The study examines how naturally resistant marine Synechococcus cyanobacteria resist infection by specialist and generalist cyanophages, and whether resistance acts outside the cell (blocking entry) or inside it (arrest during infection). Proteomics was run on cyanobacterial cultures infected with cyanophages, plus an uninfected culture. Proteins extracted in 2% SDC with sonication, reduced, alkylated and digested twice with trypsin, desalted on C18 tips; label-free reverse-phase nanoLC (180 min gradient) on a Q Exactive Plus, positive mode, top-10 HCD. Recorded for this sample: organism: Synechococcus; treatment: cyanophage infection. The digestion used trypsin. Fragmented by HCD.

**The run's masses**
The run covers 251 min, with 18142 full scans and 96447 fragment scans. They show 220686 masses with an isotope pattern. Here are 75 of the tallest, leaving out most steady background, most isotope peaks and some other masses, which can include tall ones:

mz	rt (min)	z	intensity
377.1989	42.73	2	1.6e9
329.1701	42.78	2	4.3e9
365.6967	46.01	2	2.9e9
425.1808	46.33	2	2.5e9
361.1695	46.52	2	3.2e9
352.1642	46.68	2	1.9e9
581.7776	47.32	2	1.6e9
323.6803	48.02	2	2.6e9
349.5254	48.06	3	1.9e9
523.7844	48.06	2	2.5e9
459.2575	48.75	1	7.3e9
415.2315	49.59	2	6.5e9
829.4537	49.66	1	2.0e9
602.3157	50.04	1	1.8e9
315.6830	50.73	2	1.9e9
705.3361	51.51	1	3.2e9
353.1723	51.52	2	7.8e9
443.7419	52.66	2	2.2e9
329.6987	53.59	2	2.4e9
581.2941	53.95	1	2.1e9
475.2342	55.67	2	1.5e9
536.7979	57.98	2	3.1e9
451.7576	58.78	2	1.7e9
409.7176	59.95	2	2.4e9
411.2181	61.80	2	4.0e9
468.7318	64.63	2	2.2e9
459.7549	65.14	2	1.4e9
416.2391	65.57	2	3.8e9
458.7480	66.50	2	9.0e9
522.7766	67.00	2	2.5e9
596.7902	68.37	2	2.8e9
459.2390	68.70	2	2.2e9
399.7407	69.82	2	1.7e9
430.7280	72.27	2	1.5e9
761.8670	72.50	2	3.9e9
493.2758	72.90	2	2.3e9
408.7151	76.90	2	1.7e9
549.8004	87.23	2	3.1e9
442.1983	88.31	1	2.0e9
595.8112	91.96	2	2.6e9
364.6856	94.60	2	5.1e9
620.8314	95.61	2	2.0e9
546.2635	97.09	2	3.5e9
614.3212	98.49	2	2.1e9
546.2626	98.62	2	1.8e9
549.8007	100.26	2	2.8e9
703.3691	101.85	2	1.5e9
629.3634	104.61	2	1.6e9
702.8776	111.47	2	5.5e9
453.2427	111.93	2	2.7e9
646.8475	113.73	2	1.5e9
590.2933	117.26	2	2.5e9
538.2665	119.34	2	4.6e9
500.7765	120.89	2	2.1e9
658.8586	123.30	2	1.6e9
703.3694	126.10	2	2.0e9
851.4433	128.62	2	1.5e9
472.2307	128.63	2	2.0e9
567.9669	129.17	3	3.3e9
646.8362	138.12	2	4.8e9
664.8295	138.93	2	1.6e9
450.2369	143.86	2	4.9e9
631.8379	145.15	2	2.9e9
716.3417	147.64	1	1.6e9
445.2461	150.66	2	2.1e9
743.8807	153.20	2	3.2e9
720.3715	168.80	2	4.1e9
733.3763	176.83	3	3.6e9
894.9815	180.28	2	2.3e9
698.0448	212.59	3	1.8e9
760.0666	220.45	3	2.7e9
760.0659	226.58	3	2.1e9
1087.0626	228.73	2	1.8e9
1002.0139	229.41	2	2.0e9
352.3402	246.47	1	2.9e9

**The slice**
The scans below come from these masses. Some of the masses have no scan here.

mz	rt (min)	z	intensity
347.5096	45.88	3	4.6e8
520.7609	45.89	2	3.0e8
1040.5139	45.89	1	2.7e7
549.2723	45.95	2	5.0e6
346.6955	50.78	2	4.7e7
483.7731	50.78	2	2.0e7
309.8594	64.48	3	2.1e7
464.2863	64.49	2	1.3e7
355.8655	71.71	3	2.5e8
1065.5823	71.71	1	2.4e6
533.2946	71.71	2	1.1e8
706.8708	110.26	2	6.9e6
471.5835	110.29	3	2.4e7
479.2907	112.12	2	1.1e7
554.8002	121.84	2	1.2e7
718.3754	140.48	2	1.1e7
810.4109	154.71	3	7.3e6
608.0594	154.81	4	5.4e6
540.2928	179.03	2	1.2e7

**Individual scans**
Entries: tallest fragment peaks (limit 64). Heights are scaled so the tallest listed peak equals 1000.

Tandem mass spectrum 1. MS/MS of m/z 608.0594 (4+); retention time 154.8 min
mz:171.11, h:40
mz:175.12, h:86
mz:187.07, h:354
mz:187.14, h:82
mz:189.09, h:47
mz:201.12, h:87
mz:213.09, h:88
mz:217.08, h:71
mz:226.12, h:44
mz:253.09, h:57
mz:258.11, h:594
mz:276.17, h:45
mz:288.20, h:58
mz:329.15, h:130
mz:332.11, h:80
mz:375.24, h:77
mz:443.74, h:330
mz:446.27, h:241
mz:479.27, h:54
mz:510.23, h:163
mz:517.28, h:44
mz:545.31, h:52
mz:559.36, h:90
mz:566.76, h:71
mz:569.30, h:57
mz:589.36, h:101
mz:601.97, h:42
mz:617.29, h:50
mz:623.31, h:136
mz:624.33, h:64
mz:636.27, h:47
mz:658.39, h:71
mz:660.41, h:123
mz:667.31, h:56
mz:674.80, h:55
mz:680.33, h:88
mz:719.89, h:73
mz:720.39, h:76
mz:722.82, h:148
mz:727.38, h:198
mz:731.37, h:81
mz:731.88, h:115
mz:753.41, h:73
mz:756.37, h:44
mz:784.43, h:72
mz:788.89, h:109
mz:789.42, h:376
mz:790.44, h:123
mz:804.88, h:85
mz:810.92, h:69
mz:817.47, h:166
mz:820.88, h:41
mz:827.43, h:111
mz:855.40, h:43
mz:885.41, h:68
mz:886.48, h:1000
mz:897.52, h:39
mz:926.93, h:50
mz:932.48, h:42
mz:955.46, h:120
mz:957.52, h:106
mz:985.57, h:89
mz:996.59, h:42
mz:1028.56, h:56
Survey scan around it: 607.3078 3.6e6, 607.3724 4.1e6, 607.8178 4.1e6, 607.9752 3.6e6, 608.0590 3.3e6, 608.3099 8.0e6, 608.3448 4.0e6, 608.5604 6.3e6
Ion assignments: 446.27 = y4, 510.23 = b5, 722.82 = b14²⁺, 623.31 = b6, 660.41 = y6, 559.36 = y5, 985.57 = y9, 680.33 = b7, 175.12 = y1, 375.24 = y3, 753.41 = y14²⁺, 810.92 = y15²⁺, 885.41 = b17²⁺, 288.20 = y2, 253.09 = b2, 926.93 = b18-H2O²⁺, 820.88 = b16²⁺
What it could be:
* HDSIGLGEDGPTHQPVETIASLR: 99%

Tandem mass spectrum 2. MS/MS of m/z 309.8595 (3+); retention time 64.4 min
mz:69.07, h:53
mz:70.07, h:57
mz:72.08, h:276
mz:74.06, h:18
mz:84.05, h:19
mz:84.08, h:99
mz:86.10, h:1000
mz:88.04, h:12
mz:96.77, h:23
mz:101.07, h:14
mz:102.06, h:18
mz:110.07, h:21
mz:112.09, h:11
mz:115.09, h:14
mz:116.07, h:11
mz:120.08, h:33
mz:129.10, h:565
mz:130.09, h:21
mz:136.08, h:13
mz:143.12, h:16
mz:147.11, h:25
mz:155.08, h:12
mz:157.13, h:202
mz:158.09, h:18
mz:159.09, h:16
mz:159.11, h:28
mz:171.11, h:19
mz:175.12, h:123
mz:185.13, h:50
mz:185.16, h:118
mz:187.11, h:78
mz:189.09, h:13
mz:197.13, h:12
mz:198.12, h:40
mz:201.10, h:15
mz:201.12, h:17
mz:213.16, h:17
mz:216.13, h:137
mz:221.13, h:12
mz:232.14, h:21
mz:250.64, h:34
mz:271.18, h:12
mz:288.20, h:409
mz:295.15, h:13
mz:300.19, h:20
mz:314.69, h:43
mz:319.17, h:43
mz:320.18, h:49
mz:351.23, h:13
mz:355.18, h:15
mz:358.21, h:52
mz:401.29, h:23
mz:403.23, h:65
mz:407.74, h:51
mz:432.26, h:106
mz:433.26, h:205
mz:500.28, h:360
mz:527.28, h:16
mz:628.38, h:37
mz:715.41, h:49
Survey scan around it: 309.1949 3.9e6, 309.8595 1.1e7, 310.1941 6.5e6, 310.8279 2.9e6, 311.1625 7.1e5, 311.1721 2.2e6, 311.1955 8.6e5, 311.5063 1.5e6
Ion assignments: 86.10 = imm. L/I, 288.20 = y2, 500.28 = y4, 72.08 = imm. V, 216.13 = int. SK, 175.12 = y1, 185.16 = a2, 84.08 = imm. K-NH3, 187.11 = int. VS, 403.23 = y3, 70.07 = imm. P, 358.21 = y6²⁺, 407.74 = y7²⁺, 715.41 = y6, 314.69 = y5²⁺, 198.12 = int. SK-H2O, 628.38 = y5, 250.64 = y4²⁺, 159.11 = int. VS-CO, 300.19 = b3, 158.09 = y1-NH3, 213.16 = b2, 88.04 = imm. D, 271.18 = y2-NH3, 112.09 = imm. R-NH3
What it could be:
* IVSKPDLR: 99%

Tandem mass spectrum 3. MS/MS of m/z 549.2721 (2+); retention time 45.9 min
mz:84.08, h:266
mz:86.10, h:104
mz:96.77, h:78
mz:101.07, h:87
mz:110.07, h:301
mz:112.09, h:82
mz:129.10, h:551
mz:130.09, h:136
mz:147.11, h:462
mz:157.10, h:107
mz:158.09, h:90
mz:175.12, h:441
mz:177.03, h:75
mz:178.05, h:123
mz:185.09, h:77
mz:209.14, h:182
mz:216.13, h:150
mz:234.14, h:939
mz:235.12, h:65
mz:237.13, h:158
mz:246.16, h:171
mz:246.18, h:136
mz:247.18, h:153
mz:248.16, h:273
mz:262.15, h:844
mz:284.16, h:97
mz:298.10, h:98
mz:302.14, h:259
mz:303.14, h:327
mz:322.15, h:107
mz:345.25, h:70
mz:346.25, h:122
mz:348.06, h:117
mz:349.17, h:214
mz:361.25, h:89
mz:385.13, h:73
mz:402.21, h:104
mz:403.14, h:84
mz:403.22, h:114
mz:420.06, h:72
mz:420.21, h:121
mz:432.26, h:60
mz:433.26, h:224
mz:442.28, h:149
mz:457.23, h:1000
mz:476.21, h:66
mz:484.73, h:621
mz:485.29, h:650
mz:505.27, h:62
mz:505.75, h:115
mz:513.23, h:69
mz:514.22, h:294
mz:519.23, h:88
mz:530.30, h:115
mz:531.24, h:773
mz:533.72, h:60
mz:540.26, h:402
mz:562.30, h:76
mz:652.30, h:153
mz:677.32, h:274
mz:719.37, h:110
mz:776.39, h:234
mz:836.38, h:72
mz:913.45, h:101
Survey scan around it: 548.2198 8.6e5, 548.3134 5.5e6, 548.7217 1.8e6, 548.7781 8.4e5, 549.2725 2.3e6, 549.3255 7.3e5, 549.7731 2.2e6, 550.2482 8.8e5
Ion assignments: 457.23 = y7²⁺, 262.15 = y2, 175.12 = y1, 540.26 = p-H2O²⁺, 110.07 = imm. H, 677.32 = y5, 776.39 = y6, 505.75 = y8²⁺, 157.10 = a2, 322.15 = b3, 913.45 = y7, 158.09 = y1-NH3, 112.09 = imm. R-NH3, 185.09 = b2, 562.30 = y4
What it could be:
* SPHVDK[Carbamidomethyl]DSR: 55%
* SPHVDKD[Carbamidomethyl]SR: 15%
Too few site-determining ions to place the modification firmly.

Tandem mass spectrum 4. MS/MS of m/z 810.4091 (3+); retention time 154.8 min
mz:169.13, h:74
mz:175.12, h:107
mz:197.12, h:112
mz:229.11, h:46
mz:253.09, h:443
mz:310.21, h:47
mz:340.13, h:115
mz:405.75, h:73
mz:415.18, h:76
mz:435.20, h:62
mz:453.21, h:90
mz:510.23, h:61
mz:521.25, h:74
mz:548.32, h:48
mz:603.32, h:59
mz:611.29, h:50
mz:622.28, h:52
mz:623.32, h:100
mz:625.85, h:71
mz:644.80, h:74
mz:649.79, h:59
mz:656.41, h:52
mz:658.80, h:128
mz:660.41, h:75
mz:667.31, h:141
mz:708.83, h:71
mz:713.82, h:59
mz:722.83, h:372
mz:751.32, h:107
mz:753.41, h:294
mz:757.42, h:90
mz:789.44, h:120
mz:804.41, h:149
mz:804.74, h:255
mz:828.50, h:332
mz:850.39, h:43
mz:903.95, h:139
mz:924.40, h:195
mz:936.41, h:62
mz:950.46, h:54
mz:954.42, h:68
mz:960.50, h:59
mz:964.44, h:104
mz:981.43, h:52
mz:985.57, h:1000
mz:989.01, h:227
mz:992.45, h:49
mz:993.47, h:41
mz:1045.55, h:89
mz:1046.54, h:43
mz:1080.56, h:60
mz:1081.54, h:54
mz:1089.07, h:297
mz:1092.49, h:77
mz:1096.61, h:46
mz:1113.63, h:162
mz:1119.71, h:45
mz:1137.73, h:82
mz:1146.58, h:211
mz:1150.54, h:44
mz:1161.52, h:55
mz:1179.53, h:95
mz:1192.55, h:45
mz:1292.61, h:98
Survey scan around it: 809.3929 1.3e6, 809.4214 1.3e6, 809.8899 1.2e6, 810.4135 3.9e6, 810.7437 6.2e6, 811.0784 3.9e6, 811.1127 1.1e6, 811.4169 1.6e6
The same neutral mass as scan 1, in a different charge state and at about the same time. Recurring here: scan 1's b5, b6, b14²⁺, y6, y9 and y14²⁺.
Ion assignments: 985.57 = y9, 722.83 = b14²⁺, 1089.07 = y21²⁺, 753.41 = y14²⁺, 804.74 = p-NH3³⁺, 989.01 = y19²⁺, 1146.58 = y22²⁺, 924.40 = b9, 1113.63 = y10, 804.41 = p-H2O³⁺, 903.95 = y17²⁺, 658.80 = b13²⁺, 789.44 = y7, 340.13 = b3, 623.32 = b6, 1179.53 = b12, 453.21 = b4, 1045.55 = y20²⁺, 415.18 = int. LGED, 660.41 = y6, 625.85 = y11²⁺, 435.20 = b4-H2O, 510.23 = b5, 1080.56 = y21-NH3²⁺, 713.82 = b14-H2O²⁺, 649.79 = b13-H2O²⁺, 960.50 = y18²⁺, 1161.52 = b12-H2O, 981.43 = b10, 548.32 = y10-H2O²⁺
What it could be:
* HDSIGLGEDGPTHQPVETIASLR: 99%

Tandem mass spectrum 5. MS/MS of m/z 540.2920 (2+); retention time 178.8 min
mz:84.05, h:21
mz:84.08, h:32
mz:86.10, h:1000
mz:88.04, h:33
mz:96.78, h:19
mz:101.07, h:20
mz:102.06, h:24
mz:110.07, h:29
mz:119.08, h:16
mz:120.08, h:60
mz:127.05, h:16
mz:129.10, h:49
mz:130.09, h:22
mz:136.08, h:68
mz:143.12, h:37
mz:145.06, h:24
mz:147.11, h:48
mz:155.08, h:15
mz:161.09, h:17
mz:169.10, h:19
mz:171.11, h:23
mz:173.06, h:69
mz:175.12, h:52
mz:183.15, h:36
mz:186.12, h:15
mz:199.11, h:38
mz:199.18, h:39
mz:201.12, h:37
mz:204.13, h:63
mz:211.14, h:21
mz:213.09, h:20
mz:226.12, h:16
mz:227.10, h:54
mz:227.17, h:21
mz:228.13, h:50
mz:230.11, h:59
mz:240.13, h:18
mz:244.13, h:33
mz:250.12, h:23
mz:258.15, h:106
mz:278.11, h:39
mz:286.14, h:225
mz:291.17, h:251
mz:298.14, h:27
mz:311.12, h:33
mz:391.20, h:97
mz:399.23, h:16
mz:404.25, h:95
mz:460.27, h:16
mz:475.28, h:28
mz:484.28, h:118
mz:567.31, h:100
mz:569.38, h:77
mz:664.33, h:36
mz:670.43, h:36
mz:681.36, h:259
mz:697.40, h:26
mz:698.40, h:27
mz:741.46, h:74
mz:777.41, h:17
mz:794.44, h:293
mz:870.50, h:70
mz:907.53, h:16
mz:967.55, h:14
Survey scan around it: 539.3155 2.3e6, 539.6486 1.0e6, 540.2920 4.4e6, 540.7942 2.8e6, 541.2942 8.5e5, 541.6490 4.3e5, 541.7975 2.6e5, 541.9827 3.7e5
Ion assignments: 86.10 = imm. L/I, 794.44 = y7, 681.36 = y6, 291.17 = y3, 286.14 = b3, 258.15 = a3, 567.31 = y5, 391.20 = int. LNY, 404.25 = y4, 173.06 = b2, 136.08 = imm. Y, 204.13 = y2, 228.13 = int. LN, 129.10 = y1-H2O, 147.11 = y1, 278.11 = int. NY, 199.18 = int. LL-CO, 143.12 = int. GL-CO, 201.12 = int. IS, 664.33 = y6-NH3, 88.04 = a1, 84.08 = imm. K-NH3, 145.06 = a2, 171.11 = int. GL, 250.12 = int. NY-CO, 130.09 = y1-NH3, 227.17 = int. LL, 777.41 = y7-NH3, 907.53 = y8, 186.12 = y2-H2O
What it could be:
* DGLLNYISGK: 99%

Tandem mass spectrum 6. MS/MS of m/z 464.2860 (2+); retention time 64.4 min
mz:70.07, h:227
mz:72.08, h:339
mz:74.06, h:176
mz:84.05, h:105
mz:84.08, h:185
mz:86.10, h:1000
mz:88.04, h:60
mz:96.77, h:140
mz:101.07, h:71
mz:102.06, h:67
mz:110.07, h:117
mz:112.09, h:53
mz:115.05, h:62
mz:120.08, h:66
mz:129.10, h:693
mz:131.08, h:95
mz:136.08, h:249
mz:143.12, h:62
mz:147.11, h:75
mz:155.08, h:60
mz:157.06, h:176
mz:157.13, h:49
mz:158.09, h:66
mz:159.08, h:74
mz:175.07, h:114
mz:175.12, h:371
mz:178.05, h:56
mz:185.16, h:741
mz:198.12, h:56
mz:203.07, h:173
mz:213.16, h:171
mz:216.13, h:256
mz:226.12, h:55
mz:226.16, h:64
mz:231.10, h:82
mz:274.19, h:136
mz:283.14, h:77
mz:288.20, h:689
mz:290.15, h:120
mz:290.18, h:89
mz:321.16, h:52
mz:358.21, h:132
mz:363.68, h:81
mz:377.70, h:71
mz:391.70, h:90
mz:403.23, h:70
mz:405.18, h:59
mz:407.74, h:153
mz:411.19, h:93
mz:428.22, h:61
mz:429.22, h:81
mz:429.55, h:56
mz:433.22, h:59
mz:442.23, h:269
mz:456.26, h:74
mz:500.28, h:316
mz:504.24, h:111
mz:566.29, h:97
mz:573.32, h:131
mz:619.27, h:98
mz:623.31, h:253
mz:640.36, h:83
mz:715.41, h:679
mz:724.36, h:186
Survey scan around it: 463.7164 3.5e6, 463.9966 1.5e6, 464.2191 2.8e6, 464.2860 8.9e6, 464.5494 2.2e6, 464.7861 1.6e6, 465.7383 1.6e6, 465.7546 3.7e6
The same neutral mass as scan 2, at another charge and at about the same time. Shared peaks include that scan's b2, y1, y2, y3, y4, y6, y6²⁺ and y7²⁺.
Ion assignments: 86.10 = imm. L/I, 185.16 = a2, 288.20 = y2, 715.41 = y6, 175.12 = y1, 72.08 = imm. V, 500.28 = y4, 216.13 = int. SK, 70.07 = imm. P, 84.08 = imm. K-NH3, 213.16 = b2, 407.74 = y7²⁺, 358.21 = y6²⁺, 640.36 = b6, 403.23 = y3, 158.09 = y1-NH3, 226.16 = int. KP, 88.04 = imm. D, 198.12 = int. SK-H2O, 112.09 = imm. R-NH3
What it could be:
* IVSKPDLR: 99%

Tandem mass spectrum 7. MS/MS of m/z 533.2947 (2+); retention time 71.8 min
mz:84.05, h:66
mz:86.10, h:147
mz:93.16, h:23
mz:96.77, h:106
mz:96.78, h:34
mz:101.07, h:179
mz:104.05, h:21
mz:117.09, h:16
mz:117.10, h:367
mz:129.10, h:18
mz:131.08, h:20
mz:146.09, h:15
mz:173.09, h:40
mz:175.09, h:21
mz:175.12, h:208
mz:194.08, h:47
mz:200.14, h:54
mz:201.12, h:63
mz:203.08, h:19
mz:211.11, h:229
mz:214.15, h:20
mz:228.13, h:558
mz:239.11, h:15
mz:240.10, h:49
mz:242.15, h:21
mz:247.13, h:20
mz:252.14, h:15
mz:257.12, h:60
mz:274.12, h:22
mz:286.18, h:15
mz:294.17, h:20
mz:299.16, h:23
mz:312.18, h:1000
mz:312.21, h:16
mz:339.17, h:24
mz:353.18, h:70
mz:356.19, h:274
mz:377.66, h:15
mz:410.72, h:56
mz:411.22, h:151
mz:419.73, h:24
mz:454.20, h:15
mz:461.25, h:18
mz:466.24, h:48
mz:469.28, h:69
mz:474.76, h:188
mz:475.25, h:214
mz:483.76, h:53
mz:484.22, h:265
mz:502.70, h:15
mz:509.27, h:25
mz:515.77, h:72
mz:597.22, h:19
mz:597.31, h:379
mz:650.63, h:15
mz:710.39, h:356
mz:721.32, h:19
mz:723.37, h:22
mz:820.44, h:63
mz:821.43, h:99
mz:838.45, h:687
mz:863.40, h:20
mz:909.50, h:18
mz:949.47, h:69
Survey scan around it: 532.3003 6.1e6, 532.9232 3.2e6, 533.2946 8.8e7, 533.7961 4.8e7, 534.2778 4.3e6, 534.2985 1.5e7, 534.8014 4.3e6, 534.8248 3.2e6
Ion assignments: 312.18 = y2, 838.45 = y7, 228.13 = b2, 597.31 = y5, 710.39 = y6, 356.19 = b3, 484.22 = y4, 211.11 = b2-NH3, 475.25 = y8-NH3²⁺, 175.12 = y1, 474.76 = y8-H2O²⁺, 101.07 = imm. Q, 411.22 = y7-NH3²⁺, 86.10 = imm. L/I, 821.43 = y7-NH3, 469.28 = b4, 84.05 = imm. Q-NH3, 820.44 = y7-H2O, 257.12 = int. QQ, 410.72 = y7-H2O²⁺, 200.14 = a2, 483.76 = y8²⁺, 339.17 = b3-NH3, 419.73 = y7²⁺, 299.16 = y5²⁺, 242.15 = int. QL, 294.17 = y2-H2O, 214.15 = int. QL-CO
What it could be:
* VQQLLGDHR: 99%

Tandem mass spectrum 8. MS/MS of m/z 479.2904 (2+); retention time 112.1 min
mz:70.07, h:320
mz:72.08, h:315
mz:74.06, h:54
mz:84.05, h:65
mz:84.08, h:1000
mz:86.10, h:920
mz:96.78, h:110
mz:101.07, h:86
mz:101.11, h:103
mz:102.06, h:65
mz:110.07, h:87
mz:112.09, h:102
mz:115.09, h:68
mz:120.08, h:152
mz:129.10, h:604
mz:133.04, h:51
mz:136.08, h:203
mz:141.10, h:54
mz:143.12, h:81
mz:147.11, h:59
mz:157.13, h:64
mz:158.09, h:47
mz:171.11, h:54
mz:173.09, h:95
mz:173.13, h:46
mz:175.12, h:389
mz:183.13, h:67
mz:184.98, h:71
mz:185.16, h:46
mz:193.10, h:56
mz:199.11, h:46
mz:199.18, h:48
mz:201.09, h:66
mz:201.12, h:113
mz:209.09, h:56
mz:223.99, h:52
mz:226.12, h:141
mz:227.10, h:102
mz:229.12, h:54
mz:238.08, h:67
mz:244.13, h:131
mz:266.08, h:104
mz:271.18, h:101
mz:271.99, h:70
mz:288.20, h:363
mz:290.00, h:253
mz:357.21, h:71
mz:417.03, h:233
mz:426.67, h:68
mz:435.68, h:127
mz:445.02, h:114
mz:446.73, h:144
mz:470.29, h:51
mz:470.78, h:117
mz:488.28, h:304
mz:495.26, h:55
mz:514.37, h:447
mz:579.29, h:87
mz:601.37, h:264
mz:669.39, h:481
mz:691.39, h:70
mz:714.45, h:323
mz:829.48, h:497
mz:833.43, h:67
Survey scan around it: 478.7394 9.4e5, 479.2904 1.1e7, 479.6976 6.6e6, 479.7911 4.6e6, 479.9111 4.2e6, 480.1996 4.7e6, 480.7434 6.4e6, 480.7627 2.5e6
Ion assignments: 84.08 = imm. K-NH3, 86.10 = imm. L/I, 829.48 = y7, 175.12 = y1, 288.20 = y2, 714.45 = y6, 488.28 = y4, 601.37 = y5, 226.12 = b2-H2O, 244.13 = b2, 470.78 = p-NH3²⁺, 101.11 = a1, 227.10 = b2-NH3, 112.09 = imm. R-NH3, 357.21 = b3, 102.06 = imm. E, 84.05 = imm. E-H2O, 158.09 = y1-NH3
What it could be:
* KDLIAEIR: 99%

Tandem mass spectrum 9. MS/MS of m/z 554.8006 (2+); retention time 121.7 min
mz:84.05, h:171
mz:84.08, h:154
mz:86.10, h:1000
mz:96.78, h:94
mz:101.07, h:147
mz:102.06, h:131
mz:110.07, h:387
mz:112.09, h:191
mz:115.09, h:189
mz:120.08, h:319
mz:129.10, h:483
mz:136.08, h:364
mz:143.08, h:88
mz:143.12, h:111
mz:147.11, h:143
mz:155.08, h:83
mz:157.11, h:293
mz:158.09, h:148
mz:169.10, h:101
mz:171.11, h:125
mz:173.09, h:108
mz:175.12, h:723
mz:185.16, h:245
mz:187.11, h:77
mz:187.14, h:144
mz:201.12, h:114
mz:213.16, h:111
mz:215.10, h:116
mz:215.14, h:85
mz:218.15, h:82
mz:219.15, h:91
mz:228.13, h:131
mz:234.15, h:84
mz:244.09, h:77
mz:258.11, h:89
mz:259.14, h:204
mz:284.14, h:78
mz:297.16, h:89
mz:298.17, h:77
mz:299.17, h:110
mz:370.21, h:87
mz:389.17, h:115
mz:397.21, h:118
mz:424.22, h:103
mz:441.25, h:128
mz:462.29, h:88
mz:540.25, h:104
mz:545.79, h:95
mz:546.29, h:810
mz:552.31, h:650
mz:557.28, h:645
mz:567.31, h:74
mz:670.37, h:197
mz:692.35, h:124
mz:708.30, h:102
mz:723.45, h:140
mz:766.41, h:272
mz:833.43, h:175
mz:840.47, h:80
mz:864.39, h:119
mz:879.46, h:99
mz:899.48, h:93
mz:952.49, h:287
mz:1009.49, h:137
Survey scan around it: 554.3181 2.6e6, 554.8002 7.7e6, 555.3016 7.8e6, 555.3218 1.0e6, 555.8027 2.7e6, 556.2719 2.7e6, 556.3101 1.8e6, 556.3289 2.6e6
Ion assignments: 86.10 = imm. L/I, 546.29 = p-NH3²⁺, 175.12 = y1, 552.31 = y4, 557.28 = b4, 136.08 = imm. Y, 157.11 = y1-H2O, 952.49 = y7, 766.41 = y6, 259.14 = y2-NH3, 670.37 = b5, 112.09 = imm. R-NH3, 833.43 = b6, 158.09 = y1-NH3, 215.10 = int. VD, 540.25 = b4-NH3, 545.79 = p-H2O²⁺, 187.11 = int. VD-CO
What it could be:
* RWVDIYTR: 99%

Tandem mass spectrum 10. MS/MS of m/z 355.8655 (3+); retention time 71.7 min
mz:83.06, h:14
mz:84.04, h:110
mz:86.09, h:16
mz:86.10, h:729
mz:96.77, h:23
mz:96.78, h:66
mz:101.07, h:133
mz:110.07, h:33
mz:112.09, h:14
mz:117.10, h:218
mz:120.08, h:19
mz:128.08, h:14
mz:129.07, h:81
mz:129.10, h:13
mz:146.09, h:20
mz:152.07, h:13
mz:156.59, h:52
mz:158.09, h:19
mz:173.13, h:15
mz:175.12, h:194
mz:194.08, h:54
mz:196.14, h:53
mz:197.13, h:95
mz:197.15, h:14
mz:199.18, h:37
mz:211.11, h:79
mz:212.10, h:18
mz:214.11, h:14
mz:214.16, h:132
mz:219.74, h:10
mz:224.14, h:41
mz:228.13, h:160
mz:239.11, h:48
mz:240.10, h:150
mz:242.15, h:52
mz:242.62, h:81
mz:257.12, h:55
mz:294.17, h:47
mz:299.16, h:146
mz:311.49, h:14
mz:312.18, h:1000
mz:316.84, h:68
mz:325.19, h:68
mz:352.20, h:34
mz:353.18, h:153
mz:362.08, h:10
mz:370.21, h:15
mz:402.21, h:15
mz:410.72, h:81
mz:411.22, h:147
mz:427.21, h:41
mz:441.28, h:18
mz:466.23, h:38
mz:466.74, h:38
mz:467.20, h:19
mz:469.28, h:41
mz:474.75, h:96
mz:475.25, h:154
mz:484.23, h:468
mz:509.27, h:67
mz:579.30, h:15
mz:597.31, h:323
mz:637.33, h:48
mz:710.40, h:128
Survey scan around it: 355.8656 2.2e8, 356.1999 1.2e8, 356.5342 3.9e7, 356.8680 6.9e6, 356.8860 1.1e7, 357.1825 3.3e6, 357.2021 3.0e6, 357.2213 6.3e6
The same neutral mass as scan 7, in a different charge state and at about the same time. The peaks in common include scan 7's b2, b4, y1, y2, y4, y5, y5²⁺ and y6.
Ion assignments: 312.18 = y2, 86.10 = imm. L/I, 484.23 = y4, 597.31 = y5, 175.12 = y1, 228.13 = b2, 475.25 = y8-NH3²⁺, 411.22 = y7-NH3²⁺, 299.16 = y5²⁺, 101.07 = imm. Q, 214.16 = int. QL-CO, 710.40 = y6, 84.04 = imm. Q-NH3, 474.75 = y8-H2O²⁺, 242.62 = y4²⁺, 410.72 = y7-H2O²⁺, 211.11 = b2-NH3, 257.12 = int. QQ, 156.59 = y2²⁺, 242.15 = int. QL, 294.17 = y2-H2O, 469.28 = b4, 427.21 = y3, 110.07 = imm. H, 467.20 = y4-NH3, 158.09 = y1-NH3, 441.28 = a4, 370.21 = int. QQL, 579.30 = y5-H2O, 214.11 = y3²⁺, 112.09 = imm. R-NH3
What it could be:
* VQQLLGDHR: 99%

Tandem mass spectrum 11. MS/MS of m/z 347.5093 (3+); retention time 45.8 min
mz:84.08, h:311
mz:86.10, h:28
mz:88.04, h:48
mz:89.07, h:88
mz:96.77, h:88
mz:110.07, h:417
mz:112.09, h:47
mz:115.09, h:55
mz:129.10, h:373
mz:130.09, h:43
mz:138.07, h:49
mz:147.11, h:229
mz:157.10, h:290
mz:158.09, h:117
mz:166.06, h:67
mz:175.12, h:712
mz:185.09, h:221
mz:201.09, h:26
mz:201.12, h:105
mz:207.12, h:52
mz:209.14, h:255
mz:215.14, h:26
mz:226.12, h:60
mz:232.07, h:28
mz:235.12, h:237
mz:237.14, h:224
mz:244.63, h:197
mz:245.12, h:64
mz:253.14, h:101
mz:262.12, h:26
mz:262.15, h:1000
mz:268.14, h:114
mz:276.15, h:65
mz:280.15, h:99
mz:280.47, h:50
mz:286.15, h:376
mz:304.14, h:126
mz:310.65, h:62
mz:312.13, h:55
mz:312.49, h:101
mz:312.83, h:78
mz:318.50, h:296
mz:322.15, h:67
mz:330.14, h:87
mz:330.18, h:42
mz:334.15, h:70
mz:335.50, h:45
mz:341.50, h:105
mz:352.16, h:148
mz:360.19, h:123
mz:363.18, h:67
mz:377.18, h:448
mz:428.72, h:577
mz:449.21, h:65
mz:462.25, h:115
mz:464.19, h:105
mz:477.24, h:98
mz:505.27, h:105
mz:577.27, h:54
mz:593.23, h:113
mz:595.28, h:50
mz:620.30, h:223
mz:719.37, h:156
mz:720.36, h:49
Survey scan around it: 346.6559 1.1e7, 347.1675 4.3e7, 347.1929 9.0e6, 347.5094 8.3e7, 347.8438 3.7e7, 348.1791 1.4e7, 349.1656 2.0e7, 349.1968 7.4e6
Ion assignments: 262.15 = y2, 175.12 = y1, 428.72 = y7²⁺, 377.18 = y3, 110.07 = imm. H, 286.15 = y7³⁺, 84.08 = imm. K-NH3, 318.50 = y8³⁺, 157.10 = a2, 209.14 = int. HV-CO, 235.12 = int. PH, 237.14 = int. HV, 620.30 = y5, 185.09 = b2, 244.63 = y4-NH3²⁺, 719.37 = y6, 352.16 = int. HVD, 304.14 = b3-H2O, 360.19 = y6²⁺, 158.09 = y1-NH3, 505.27 = y4, 341.50 = p-H2O³⁺, 253.14 = y4²⁺, 477.24 = y8²⁺, 322.15 = b3, 245.12 = y2-NH3, 310.65 = y5²⁺, 207.12 = int. PH-CO, 88.04 = imm. D, 112.09 = imm. R-NH3
What it could be:
* SPHVDKDSR: 99%

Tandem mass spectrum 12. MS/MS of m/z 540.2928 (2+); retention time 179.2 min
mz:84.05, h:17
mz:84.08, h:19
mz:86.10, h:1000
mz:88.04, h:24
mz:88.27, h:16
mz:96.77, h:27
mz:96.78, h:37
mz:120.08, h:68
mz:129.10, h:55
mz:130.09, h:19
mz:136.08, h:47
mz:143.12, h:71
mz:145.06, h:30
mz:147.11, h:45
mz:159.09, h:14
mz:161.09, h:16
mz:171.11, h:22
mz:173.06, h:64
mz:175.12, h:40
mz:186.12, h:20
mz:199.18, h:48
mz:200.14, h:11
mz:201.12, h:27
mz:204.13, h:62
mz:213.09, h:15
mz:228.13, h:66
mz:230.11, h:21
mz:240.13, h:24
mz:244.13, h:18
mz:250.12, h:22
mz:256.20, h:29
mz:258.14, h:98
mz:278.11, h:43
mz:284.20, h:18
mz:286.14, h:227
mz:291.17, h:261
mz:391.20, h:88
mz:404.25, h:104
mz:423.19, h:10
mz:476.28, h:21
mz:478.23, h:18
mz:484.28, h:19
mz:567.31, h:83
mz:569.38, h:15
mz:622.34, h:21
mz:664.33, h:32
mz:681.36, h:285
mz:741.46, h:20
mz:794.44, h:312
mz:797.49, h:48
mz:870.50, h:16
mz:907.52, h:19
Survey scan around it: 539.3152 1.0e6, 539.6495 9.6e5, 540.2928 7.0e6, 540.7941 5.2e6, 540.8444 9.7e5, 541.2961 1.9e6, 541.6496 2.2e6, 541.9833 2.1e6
The same precursor as scan 5 and at about the same time. The peaks in common include scan 5's y1, y2, y3, y4, y5, y6, y7 and y8.
Ion assignments: 86.10 = imm. L/I, 794.44 = y7, 681.36 = y6, 291.17 = y3, 286.14 = b3, 404.25 = y4, 258.14 = a3, 391.20 = int. LNY, 567.31 = y5, 143.12 = int. GL-CO, 228.13 = int. LN, 173.06 = b2, 204.13 = y2, 129.10 = y1-H2O, 136.08 = imm. Y, 147.11 = y1, 278.11 = int. NY, 664.33 = y6-NH3, 145.06 = a2, 201.12 = int. IS, 88.04 = a1, 171.11 = int. GL, 250.12 = int. NY-CO, 186.12 = y2-H2O, 130.09 = y1-NH3, 84.08 = imm. K-NH3, 907.52 = y8, 478.23 = int. NYIS, 284.20 = int. GLL, 200.14 = int. LN-CO
What it could be:
* DGLLNYISGK: 99%

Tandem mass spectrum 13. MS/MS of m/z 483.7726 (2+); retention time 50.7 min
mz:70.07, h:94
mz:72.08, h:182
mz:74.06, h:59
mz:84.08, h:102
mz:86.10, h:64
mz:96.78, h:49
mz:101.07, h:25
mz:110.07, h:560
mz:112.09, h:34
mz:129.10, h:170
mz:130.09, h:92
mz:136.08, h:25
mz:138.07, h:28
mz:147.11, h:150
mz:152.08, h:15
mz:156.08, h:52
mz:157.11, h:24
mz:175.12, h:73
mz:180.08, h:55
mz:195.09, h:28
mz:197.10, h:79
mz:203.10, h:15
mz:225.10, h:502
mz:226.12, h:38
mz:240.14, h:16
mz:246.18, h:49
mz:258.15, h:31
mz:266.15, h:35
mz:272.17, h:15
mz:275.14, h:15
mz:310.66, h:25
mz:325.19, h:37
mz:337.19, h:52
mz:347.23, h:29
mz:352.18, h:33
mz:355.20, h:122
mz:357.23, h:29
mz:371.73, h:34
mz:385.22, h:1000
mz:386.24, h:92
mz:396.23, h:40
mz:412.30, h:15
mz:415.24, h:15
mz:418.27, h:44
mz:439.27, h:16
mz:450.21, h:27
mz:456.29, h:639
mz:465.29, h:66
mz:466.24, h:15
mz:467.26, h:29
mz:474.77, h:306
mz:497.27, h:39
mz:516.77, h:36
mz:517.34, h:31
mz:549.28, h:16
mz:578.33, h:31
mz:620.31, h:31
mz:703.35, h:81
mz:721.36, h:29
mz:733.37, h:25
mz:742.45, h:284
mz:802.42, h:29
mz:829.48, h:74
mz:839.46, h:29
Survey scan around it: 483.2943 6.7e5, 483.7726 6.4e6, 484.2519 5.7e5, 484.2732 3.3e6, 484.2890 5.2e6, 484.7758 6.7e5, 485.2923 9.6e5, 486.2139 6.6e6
Ion assignments: 110.07 = imm. H, 225.10 = b2, 474.77 = p-H2O²⁺, 742.45 = y7, 72.08 = imm. V, 129.10 = y1-H2O, 147.11 = y1, 84.08 = imm. K-NH3, 70.07 = imm. P, 130.09 = y1-NH3, 197.10 = a2, 829.48 = y8, 86.10 = imm. L/I, 418.27 = y4, 396.23 = int. PQVA, 226.12 = int. PQ, 325.19 = int. PQV, 371.73 = y7²⁺, 620.31 = b6, 258.15 = int. VAS, 517.34 = y5, 347.23 = y3, 802.42 = b8-H2O, 450.21 = b4, 101.07 = imm. Q, 310.66 = b6²⁺, 240.14 = int. VAS-H2O, 549.28 = b5, 275.14 = b5²⁺, 415.24 = y8²⁺
What it could be:
* HSPQVASIK: 99%

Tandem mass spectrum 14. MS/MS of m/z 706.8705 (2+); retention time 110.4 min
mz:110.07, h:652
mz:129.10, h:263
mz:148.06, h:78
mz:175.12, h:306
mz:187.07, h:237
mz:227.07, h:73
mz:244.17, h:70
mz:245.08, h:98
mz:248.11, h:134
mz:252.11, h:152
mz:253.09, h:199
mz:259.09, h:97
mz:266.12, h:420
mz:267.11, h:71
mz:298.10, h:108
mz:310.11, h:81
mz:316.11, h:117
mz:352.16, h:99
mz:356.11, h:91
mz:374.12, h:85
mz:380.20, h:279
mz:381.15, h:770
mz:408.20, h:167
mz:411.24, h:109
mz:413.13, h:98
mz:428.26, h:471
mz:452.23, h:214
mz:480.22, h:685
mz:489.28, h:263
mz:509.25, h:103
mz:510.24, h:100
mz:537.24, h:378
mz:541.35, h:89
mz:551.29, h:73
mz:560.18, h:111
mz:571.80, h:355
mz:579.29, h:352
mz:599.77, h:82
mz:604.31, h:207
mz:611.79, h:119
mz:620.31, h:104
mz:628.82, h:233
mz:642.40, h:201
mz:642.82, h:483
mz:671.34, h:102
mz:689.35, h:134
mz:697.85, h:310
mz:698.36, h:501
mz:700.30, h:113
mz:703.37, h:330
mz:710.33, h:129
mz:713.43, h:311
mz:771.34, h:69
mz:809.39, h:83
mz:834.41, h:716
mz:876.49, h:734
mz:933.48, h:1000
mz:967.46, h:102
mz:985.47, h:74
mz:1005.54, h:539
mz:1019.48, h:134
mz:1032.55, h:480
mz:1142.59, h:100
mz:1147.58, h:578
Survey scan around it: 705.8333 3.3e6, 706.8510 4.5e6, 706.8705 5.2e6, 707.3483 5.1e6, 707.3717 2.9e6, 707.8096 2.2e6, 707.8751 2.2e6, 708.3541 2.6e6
Ion assignments: 381.15 = int. NHE, 876.49 = y8, 480.22 = int. VNHE, 110.07 = imm. H, 1005.54 = y9, 698.36 = p-NH3²⁺, 428.26 = y4, 537.24 = b5, 571.80 = y10²⁺, 713.43 = y7, 697.85 = p-H2O²⁺, 175.12 = y1, 380.20 = a4, 129.10 = a2, 628.82 = y11²⁺, 642.40 = y6, 408.20 = b4, 700.30 = b6, 411.24 = y4-NH3, 620.31 = y11-NH3²⁺, 509.25 = a5, 967.46 = b9-H2O, 1142.59 = y10, 541.35 = y5, 985.47 = b9, 771.34 = b7
What it could be:
* GVNHEYATIPGVR: 99%

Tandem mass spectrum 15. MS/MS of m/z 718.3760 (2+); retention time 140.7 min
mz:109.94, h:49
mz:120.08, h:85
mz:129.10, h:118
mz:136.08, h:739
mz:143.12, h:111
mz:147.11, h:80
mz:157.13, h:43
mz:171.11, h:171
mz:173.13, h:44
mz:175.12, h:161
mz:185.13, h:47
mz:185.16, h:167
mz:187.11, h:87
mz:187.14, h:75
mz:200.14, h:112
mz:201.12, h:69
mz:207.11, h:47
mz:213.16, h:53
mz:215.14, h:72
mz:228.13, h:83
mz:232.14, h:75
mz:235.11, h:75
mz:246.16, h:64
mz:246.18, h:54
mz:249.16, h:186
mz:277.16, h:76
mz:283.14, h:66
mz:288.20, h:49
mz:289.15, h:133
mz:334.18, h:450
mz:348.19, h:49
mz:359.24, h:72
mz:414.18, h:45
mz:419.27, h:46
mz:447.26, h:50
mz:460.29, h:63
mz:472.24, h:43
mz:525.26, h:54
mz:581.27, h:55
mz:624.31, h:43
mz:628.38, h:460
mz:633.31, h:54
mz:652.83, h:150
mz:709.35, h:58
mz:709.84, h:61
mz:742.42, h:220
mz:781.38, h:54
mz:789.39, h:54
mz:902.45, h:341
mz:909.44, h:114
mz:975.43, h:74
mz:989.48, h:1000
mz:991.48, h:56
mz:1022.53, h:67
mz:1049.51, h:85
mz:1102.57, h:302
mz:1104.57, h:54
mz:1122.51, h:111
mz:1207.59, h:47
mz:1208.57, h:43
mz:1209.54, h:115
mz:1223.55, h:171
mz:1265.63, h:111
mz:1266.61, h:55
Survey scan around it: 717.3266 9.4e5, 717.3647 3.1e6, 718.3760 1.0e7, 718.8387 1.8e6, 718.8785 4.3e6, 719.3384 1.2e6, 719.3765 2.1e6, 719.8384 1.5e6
Ion assignments: 989.48 = y9, 136.08 = imm. Y, 628.38 = y6, 334.18 = int. AYV, 902.45 = y8, 742.42 = y7, 175.12 = y1, 187.11 = int. VS, 235.11 = int. AY, 187.14 = int. TL-CO, 215.14 = int. TL, 359.24 = y3, 283.14 = int. NPA, 246.16 = y2, 460.29 = y4, 447.26 = b4, 348.19 = b3, 207.11 = int. AY-CO, 185.13 = b2, 419.27 = a4, 157.13 = a2
What it could be:
* IAYVSC[Carbamidomethyl]NPATLAR: 99%

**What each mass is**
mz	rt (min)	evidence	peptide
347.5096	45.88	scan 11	SPHVDKDSR
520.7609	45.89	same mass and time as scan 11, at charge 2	SPHVDKDSR
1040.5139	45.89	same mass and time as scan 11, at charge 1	SPHVDKDSR
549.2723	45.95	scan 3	SPHVDK[Carbamidomethyl]DSR (uncertain)
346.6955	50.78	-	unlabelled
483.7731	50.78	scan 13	HSPQVASIK
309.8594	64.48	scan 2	IVSKPDLR
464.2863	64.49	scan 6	IVSKPDLR
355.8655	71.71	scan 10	VQQLLGDHR
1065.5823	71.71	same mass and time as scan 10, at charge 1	VQQLLGDHR
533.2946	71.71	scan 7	VQQLLGDHR
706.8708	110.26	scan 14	GVNHEYATIPGVR
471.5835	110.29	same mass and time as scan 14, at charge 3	GVNHEYATIPGVR
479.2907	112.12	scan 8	KDLIAEIR
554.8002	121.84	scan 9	RWVDIYTR
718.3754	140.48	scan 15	IAYVSC[Carbamidomethyl]NPATLAR
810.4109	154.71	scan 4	HDSIGLGEDGPTHQPVETIASLR
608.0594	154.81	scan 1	HDSIGLGEDGPTHQPVETIASLR
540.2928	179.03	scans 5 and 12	DGLLNYISGK